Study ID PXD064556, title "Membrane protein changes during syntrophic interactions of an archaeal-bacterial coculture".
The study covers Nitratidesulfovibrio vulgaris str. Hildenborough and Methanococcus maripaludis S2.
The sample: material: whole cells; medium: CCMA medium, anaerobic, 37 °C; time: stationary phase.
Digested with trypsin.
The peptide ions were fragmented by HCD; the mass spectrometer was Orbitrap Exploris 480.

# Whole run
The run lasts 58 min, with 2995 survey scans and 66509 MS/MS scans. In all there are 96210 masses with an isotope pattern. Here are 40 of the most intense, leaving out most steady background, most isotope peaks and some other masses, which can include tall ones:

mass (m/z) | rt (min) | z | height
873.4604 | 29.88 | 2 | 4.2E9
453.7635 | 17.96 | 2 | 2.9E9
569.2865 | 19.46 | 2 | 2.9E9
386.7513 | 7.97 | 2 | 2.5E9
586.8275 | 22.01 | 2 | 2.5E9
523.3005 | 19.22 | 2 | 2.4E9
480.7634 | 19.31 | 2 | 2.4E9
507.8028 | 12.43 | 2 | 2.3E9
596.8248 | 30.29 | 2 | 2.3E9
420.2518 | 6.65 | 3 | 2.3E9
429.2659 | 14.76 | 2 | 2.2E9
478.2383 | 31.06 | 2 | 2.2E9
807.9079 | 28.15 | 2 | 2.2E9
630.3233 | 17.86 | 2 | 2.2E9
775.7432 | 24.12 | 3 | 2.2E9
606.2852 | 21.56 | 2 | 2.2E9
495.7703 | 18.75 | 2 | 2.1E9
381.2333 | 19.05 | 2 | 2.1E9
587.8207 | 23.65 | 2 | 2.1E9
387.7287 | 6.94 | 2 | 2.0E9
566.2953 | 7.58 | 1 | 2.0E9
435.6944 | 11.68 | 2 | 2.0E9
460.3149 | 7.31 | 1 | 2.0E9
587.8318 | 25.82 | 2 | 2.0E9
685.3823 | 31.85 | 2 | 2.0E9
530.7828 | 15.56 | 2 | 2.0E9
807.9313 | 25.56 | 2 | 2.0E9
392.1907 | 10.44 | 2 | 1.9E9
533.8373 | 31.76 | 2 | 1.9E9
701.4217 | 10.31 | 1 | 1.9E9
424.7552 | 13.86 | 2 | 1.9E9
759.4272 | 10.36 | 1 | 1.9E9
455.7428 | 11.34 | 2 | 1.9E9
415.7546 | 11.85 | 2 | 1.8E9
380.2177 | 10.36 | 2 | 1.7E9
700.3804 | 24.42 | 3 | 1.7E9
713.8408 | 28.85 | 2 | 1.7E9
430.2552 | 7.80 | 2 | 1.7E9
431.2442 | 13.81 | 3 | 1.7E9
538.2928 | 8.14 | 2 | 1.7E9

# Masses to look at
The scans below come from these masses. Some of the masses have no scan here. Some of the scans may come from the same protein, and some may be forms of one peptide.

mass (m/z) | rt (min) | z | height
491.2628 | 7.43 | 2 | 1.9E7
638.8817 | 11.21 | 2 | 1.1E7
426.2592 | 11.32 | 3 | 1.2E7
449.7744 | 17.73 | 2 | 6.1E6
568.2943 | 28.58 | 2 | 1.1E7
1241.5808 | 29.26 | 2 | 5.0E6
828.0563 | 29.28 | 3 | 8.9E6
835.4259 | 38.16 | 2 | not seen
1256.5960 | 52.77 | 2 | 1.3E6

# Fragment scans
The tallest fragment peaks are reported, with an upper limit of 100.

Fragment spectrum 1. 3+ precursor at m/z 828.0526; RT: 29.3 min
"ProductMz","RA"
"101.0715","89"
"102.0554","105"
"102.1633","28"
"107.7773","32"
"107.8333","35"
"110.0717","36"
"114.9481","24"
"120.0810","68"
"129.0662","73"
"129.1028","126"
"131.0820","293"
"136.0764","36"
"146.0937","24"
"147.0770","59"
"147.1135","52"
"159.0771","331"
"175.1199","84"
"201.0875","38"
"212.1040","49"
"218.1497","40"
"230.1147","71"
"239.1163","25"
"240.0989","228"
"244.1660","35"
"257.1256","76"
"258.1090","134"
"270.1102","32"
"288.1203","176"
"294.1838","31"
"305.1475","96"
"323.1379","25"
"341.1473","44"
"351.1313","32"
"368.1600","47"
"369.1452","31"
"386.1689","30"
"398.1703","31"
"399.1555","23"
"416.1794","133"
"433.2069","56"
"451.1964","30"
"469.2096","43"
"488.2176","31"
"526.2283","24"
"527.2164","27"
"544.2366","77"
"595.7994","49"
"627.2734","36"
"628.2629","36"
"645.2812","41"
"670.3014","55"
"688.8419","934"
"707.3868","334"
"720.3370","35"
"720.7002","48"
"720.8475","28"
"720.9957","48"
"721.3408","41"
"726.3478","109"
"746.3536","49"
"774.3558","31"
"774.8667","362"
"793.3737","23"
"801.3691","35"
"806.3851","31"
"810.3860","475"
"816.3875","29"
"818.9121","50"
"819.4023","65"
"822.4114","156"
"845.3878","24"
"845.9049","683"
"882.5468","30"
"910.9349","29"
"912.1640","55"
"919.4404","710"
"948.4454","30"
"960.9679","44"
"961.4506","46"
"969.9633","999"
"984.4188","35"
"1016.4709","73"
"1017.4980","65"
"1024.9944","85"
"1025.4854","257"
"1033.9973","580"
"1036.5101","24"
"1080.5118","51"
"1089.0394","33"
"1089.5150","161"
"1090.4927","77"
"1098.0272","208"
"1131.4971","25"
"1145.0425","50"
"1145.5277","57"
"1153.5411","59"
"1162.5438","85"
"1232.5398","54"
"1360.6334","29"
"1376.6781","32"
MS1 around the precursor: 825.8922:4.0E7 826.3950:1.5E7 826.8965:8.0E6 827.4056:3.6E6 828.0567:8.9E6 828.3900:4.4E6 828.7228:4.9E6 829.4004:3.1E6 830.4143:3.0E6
Ion assignments: y1 +R (175.1199), y6 (707.3868), y7 +D (822.4114), y10++ +RPD (595.7994), y11 +W (1376.6781), y11++ (688.8419), y12++ +D (746.3536), y13++ +G (774.8667), y14++ +A (810.3860), y15++ +A (845.9049), y16++ +F (919.4404), y17++ +T (969.9633), y18++ +Q (1033.9973), y19++ +Q (1098.0272), y20++ +E (1162.5438), b2 +SA (159.0771), b3 +E (288.1203), b4 +Q (416.1794), b5 +Q (544.2366), b6 +T (645.2812), y17-NH3++ (961.4506), y18-H2O++ (1024.9944), y18-NH3++ (1025.4854), y19-NH3++ (1089.5150), y20-H2O++ (1153.5411), b3-H2O (270.1102), b4-H2O (398.1703), b4-NH3 (399.1555), b5-H2O (526.2283), b5-NH3 (527.2164), b6-H2O (627.2734), b6-NH3 (628.2629), b8-H2O (845.3878), a2 (131.0820), int. AG (129.0662), int. AE (201.0875), int. QT-H2O (212.1040), int. QT (230.1147), int. EQ-H2O (240.0989), int. QQ (257.1256), int. EQ (258.1090), int. EQQ-H2O (368.1600), int. EQQ (386.1689), Q immonium (101.0715), E immonium (102.0554), F immonium (120.0810), Y immonium (136.0764)
Rank 1: SAEQQTFAAGDWRPDDYGQALR
Match confidence: 0.99
From: Lipoprotein (DVU_2640, Q728G3, Nitratidesulfovibrio vulgaris)

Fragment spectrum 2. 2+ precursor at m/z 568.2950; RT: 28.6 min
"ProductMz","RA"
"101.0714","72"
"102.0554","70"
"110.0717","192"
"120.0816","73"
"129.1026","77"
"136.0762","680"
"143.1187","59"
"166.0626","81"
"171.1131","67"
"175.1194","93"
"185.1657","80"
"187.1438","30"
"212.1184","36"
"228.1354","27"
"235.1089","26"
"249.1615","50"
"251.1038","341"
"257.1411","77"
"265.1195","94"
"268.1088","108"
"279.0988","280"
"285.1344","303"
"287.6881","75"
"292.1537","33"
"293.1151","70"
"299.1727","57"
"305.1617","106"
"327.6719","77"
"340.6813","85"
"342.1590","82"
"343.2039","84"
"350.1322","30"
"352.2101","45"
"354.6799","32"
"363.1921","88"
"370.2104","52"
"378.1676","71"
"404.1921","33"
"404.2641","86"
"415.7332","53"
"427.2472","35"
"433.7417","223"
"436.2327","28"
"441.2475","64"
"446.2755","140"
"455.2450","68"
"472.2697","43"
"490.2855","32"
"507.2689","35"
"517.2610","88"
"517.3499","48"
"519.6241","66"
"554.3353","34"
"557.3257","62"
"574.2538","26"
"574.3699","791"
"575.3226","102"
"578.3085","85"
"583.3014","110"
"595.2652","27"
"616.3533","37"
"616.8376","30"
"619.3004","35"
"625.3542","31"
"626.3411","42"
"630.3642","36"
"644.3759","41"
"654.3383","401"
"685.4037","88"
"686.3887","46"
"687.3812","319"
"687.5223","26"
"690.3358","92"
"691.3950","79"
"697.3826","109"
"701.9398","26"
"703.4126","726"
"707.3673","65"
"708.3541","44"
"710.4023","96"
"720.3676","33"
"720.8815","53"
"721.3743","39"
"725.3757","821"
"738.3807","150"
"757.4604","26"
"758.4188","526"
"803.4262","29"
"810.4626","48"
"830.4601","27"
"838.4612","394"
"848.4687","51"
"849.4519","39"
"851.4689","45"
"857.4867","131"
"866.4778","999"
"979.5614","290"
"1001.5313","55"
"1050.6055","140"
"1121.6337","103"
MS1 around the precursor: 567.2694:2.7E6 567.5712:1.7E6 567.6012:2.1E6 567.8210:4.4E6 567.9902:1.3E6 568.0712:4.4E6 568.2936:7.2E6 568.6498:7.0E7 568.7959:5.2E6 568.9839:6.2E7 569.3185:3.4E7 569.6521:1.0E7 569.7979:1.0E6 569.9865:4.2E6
Ion assignments: y1 +R (175.1194), y3 +ND (404.1921), y5 +IL (630.3642), y6 +G (687.3812), y7 +A (758.4188), y8 +V (857.4867), b2 +DY (279.0988), b3 +V (378.1676), a2 (251.1038), int. VAG (228.1354), Y immonium (136.0762)
Rank 1: DYVAGILNDR
Match confidence: 0.99
From: Lipoprotein (DVU_2640, Q728G3, Nitratidesulfovibrio vulgaris)
Apparently also in the isolation window: FHGLQAAIYEGLTRK (3+), giving b2 (285.1344), b3 (342.1590), y3 (404.2641), b4 (455.2450), y4 (517.3499), y5 (574.3699), b5 (583.3014), b6 (654.3383), y6 (703.4126), b7 (725.3757), b8 (838.4612), y7 (866.4778), y8 (979.5614), b9 (1001.5313), y9 (1050.6055), y10 (1121.6337)

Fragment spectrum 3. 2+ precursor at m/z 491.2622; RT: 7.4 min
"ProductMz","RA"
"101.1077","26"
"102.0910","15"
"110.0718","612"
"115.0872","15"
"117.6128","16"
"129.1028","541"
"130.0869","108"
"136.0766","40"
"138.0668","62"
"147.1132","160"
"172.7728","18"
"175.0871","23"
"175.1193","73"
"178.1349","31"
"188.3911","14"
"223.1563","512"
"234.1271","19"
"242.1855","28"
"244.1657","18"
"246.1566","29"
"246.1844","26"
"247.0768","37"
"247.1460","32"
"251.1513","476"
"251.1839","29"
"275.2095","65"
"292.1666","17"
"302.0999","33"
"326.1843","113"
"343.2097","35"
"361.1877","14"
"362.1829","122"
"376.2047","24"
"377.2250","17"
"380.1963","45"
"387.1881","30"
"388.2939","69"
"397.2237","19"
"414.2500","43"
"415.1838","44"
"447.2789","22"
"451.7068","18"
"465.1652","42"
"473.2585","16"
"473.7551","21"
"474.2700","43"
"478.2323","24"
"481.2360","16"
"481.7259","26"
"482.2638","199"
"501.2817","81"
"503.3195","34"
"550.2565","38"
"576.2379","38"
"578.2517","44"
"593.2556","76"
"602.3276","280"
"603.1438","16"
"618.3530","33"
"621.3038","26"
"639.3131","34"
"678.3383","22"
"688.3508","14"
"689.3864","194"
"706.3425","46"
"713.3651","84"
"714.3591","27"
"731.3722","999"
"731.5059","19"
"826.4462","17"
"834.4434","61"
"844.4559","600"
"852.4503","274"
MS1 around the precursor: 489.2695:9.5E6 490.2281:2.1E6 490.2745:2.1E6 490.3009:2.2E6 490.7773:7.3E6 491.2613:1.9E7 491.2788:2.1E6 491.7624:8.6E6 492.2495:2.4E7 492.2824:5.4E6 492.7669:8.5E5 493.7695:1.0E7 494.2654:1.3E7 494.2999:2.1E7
Ion assignments: y1 +R (175.1193), y2 +A (246.1566), y3 +P (343.2097), y4 +A (414.2500), y5 +S (501.2817), y6 +T (602.3276), y7 +E (731.3722), y8 +L (844.4559), b2 +HL (251.1513), b3 +E (380.1963), b4 +T (481.2360), b6 +SA (639.3131), y3-NH3 (326.1843), y4-NH3 (397.2237), y7-H2O (713.3651), y8-H2O (826.4462), b3-H2O (362.1829), b5-H2O (550.2565), b6-H2O (621.3038), a2 (223.1563), H immonium (110.0718)
Rank 1: HLETSAPAR
Match confidence: 0.99
From: Lipoprotein (DVU_2640, Q728G3, Nitratidesulfovibrio vulgaris)

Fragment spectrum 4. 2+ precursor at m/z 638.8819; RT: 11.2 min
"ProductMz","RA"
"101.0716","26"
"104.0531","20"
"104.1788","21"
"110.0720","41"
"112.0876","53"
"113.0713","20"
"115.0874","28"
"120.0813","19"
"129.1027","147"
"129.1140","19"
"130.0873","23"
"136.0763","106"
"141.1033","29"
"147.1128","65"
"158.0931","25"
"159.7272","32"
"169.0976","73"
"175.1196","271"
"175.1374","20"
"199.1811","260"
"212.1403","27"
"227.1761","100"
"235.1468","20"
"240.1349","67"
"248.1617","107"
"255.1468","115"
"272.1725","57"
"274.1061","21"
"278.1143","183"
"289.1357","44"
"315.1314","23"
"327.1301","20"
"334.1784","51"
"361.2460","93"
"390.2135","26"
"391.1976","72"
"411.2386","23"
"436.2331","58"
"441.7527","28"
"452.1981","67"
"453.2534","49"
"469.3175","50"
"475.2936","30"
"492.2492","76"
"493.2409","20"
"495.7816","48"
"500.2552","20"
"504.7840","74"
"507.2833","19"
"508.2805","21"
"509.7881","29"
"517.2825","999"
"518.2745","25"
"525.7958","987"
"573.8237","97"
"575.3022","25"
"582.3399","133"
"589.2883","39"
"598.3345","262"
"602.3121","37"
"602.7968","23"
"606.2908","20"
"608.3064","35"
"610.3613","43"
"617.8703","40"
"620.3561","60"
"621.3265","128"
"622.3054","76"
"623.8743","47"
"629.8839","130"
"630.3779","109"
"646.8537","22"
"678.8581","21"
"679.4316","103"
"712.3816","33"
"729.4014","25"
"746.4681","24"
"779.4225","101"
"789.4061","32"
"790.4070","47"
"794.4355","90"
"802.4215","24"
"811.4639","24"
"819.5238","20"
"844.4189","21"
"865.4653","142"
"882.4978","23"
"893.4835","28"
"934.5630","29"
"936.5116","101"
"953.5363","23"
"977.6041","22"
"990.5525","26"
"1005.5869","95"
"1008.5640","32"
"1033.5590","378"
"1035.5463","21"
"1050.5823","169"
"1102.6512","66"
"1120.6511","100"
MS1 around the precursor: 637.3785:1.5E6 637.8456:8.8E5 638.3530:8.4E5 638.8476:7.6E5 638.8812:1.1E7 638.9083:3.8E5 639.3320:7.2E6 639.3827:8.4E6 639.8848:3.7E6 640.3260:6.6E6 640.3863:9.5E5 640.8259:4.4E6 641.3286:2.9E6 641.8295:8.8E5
Ion assignments: y1 +R (175.1196), y2 +P (272.1725), y6 (598.3345), y8 +GR (811.4639), y9 +A (882.4978), y9++ (441.7527), y10 +A (953.5363), y11 +P (1050.5823), y11++ (525.7958), y12++ +L (582.3399), b2 +IL (227.1761), b7 (679.4316), b10 +PAS (934.5630), b11 +A (1005.5869), b12 +P (1102.6512), y1-NH3 (158.0931), y2-NH3 (255.1468), y8-NH3 (794.4355), y9-NH3 (865.4653), y10-NH3 (936.5116), y11-NH3 (1033.5590), y11-NH3++ (517.2825), y12-NH3++ (573.8237), a2 (199.1811), parent-H2O++ (629.8839), parent-NH3++ (630.3779), int. PA-CO (141.1033), int. PA (169.0976), int. PAA (240.1349), R-NH3 immonium (112.0876), R immonium (129.1140)
Rank 1: ILPAAGRPASAPR
Match confidence: 0.99
From: Lipoprotein (DVU_2640, Q728G3, Nitratidesulfovibrio vulgaris)

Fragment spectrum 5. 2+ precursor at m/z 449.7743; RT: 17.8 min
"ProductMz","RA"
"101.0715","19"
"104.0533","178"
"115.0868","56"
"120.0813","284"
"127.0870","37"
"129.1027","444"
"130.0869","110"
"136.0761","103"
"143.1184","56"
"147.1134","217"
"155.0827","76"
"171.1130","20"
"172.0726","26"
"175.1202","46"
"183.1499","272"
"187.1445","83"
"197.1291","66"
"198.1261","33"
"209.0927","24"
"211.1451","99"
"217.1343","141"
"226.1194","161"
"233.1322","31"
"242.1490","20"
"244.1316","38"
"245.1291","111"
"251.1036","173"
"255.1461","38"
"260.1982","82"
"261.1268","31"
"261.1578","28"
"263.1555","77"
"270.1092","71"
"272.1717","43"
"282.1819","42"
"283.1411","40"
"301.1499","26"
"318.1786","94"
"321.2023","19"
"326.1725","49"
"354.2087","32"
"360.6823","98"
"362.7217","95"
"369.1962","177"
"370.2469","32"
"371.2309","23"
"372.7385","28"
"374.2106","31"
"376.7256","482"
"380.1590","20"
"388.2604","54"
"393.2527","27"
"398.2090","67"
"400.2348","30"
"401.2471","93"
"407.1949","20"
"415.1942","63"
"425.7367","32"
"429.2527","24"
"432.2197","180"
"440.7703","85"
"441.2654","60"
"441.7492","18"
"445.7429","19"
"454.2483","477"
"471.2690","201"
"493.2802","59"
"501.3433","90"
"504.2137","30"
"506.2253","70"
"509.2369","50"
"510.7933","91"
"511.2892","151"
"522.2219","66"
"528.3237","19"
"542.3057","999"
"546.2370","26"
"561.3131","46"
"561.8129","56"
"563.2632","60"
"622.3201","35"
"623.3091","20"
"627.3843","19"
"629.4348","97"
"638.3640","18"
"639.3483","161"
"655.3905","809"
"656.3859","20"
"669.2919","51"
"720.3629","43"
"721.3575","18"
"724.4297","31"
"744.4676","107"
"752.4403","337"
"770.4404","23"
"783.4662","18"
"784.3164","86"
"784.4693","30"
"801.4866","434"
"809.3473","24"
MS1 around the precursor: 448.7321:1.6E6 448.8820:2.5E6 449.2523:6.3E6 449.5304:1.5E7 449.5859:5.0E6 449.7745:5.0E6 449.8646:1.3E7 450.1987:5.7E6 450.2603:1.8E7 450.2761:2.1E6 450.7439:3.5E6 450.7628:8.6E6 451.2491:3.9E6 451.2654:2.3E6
Ion assignments: y1 +K (147.1134), y2 +L (260.1982), y3 +Q (388.2604), b3 +AGL (242.1490), b6 +TPA (511.2892), b7 +Q (639.3483), b8 +L (752.4403), y1-H2O (129.1027), y1-NH3 (130.0869), y3-H2O (370.2469), y3-NH3 (371.2309), b6-H2O (493.2802), b7-NH3 (622.3201), a2 (101.0715), parent-H2O++ (440.7703)
Rank 1: AGLTPAQLK
Match confidence: 0.90
From: Lipoprotein (DVU_2640, Q728G3, Nitratidesulfovibrio vulgaris)
Apparently also in the isolation window: DYKDFDMNGNK (3+), giving y2 (261.1578), y3 (318.1786), b3 (407.1949), y4 (432.2197), b4 (522.2219), y5 (563.2632), b5 (669.2919), b6 (784.3164)

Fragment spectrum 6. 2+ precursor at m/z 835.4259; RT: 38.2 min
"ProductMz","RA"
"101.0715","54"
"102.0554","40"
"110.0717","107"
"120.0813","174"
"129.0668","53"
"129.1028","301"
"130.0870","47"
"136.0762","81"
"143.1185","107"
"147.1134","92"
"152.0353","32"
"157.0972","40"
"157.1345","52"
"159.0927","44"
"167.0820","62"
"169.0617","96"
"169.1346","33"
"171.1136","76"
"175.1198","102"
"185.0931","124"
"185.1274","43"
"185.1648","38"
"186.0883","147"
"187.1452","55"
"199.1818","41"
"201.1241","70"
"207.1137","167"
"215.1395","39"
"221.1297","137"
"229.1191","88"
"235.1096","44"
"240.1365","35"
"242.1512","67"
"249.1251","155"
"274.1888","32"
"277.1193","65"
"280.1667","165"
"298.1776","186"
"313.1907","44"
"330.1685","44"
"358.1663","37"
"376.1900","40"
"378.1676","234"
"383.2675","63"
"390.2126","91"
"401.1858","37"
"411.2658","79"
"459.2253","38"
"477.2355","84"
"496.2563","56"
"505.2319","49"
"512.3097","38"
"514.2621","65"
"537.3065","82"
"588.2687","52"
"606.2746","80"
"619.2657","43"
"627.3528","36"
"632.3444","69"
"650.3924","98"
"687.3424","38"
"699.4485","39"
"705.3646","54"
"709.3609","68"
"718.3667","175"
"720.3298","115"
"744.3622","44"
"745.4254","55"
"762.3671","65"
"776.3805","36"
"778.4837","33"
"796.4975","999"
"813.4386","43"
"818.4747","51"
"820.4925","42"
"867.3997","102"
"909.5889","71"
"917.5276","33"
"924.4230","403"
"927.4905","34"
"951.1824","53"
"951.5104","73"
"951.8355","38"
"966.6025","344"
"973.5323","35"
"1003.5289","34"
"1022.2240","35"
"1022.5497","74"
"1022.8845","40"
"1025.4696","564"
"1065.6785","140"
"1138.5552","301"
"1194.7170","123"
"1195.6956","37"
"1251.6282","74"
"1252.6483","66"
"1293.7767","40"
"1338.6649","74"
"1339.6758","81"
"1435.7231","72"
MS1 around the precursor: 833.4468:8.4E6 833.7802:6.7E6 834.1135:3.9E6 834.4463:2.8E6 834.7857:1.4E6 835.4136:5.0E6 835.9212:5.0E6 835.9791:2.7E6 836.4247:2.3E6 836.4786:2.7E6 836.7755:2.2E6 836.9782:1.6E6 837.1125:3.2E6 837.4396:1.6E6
Ion assignments: y1 +R (175.1198), y3 +SQ (390.2126), y6 +TND (720.3298), y7 +F (867.3997), y8 +G (924.4230), y9 +T (1025.4696), y10 +L (1138.5552), y11 +L (1251.6282), y12 +S (1338.6649), y13 +P (1435.7231), y13++ (718.3667), b2 +SF (235.1096), y13-H2O++ (709.3609), b4-H2O (401.1858), b6-H2O (627.3528), a2 (207.1137), int. PSL-H2O (280.1667), int. PSL (298.1776), int. PSLLT (512.3097), Q immonium (101.0715), F immonium (120.0813), y12 isotope (1339.6758)
Rank 1: SFPSLLTGFTNDSQR
Match confidence: 0.90
From: Lipoprotein (DVU_2640, Q728G3, Nitratidesulfovibrio vulgaris)
Apparently also in the isolation window: TFEVEVGIPPASALIK (2+), giving y1 (147.1134), b2 (249.1251), b3 (378.1676), b4 (477.2355), b7 (762.3671), y8 (796.4975), y10 (966.6025), y11 (1065.6785), y12 (1194.7170), y13 (1293.7767)

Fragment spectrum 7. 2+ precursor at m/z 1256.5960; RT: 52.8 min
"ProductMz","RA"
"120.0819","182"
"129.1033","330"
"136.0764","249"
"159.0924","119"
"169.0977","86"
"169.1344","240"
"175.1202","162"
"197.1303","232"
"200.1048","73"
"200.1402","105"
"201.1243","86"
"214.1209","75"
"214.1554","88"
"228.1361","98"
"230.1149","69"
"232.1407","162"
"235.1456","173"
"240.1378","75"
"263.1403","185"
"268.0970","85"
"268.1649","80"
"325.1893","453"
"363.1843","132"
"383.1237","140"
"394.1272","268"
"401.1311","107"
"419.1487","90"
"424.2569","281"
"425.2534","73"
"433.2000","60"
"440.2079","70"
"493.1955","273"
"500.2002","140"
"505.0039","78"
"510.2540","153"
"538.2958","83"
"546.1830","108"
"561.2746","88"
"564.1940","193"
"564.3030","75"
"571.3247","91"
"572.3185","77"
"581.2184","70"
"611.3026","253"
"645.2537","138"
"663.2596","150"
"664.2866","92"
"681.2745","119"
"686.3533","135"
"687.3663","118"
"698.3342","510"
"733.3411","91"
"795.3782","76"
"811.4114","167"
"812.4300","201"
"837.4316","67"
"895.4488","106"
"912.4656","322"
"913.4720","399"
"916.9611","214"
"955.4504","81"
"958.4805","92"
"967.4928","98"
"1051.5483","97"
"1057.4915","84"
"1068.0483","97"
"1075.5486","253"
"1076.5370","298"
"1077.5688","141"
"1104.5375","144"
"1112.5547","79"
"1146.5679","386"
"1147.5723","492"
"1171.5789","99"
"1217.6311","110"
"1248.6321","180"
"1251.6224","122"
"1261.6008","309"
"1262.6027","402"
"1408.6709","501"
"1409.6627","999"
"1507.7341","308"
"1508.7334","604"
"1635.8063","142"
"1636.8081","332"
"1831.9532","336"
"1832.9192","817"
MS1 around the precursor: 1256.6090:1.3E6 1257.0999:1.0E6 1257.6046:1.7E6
Ion assignments: y1 +R (175.1202), y2 +G (232.1407), y3 +M (363.1843), y4 +F (510.2540), y5 +T (611.3026), y6 +S (698.3342), y7 +L (811.4114), y8 +T (912.4656), y10 +AY (1146.5679), y11 +D (1261.6008), y12 +F (1408.6709), y13 +V (1507.7341), y14 +Q (1635.8063), b2 +VY (263.1403), b4 +DD (493.1955), b6 +ST (681.2745), b10 (1104.5375), y8-NH3 (895.4488), y17-NH3++ (958.4805), b6-H2O (663.2596), a2 (235.1456), a10 (1076.5370), int. PVQ (325.1893), int. YDD (394.1272), int. PVQV (424.2569), int. PVQVF (571.3247), int. PVQVFD (686.3533), F immonium (120.0819), Y immonium (136.0764), y10 isotope (1147.5723), y11 isotope (1262.6027)
Rank 1: VYDDSTPVQVFDAYTLSTFMGR
Match confidence: 0.99
From: Lipoprotein (DVU_2640, Q728G3, Nitratidesulfovibrio vulgaris)

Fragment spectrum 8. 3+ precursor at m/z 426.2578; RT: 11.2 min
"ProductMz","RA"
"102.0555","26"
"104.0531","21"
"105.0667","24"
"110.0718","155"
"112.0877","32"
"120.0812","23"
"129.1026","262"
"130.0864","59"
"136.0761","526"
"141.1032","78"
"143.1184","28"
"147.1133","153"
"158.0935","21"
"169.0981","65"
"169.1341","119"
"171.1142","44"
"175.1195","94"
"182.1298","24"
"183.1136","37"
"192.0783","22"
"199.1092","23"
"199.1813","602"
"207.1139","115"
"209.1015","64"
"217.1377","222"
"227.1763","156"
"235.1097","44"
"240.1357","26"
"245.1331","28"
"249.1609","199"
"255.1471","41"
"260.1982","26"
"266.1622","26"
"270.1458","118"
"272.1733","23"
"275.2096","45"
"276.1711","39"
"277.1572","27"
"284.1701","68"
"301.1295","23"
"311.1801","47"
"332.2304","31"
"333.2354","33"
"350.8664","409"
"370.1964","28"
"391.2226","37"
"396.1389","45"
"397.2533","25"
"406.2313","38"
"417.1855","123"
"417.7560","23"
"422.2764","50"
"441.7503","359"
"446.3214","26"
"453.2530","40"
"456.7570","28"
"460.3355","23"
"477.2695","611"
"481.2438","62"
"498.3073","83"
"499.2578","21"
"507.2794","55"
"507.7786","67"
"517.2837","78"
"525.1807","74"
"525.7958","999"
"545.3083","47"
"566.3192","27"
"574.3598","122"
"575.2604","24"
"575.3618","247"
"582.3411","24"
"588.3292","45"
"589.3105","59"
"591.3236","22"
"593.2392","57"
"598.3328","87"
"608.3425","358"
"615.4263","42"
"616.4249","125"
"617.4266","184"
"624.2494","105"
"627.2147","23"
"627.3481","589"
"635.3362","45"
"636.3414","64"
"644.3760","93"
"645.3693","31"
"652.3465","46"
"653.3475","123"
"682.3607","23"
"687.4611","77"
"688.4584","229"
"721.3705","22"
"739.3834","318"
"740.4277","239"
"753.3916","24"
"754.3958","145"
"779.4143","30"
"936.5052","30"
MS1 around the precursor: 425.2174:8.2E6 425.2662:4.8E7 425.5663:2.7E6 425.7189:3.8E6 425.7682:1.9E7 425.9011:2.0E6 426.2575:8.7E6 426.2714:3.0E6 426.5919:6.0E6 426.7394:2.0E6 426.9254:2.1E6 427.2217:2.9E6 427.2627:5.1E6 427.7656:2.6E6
Same neutral mass as scan 4, in a different charge state and at about the same time. Recurring here: scan 4's b2, y1, y2, y6, y9++, y11++ and y12++.
Ion assignments: y1 +R (175.1195), y2 +P (272.1733), y6 (598.3328), y8++ +GR (406.2313), y9++ +A (441.7503), y10++ +A (477.2695), y11++ +P (525.7958), y11+++ (350.8664), y12++ +L (582.3411), b2 +IL (227.1763), y1-NH3 (158.0935), y2-NH3 (255.1471), y4-NH3++ (207.1139), y10-NH3 (936.5052), y11-NH3++ (517.2837), a2 (199.1813), int. PAA (240.1357), R-NH3 immonium (112.0877)
Rank 1: ILPAAGRPASAPR
Match confidence: 0.99
From: Lipoprotein (DVU_2640, Q728G3, Nitratidesulfovibrio vulgaris)

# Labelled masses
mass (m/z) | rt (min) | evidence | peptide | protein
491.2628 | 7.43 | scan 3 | HLETSAPAR | Lipoprotein (Q728G3)
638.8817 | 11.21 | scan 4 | ILPAAGRPASAPR | Lipoprotein (Q728G3)
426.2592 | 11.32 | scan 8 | ILPAAGRPASAPR | Lipoprotein (Q728G3)
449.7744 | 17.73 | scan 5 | AGLTPAQLK | Lipoprotein (Q728G3)
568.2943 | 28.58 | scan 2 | DYVAGILNDR | Lipoprotein (Q728G3)
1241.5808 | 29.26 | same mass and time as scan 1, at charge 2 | SAEQQTFAAGDWRPDDYGQALR | Lipoprotein (Q728G3)
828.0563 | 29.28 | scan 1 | SAEQQTFAAGDWRPDDYGQALR | Lipoprotein (Q728G3)
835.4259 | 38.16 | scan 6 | SFPSLLTGFTNDSQR | Lipoprotein (Q728G3)
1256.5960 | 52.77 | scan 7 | VYDDSTPVQVFDAYTLSTFMGR | Lipoprotein (Q728G3)

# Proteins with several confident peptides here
- Scans 1, 2, 3, 4, 5, 6, 7 and 8: 7 peptides of Lipoprotein (DVU_2640, Q728G3, Nitratidesulfovibrio vulgaris). These scans cover residues 34-64, 72-102, 109-123 and 224-246 of its 246 residues.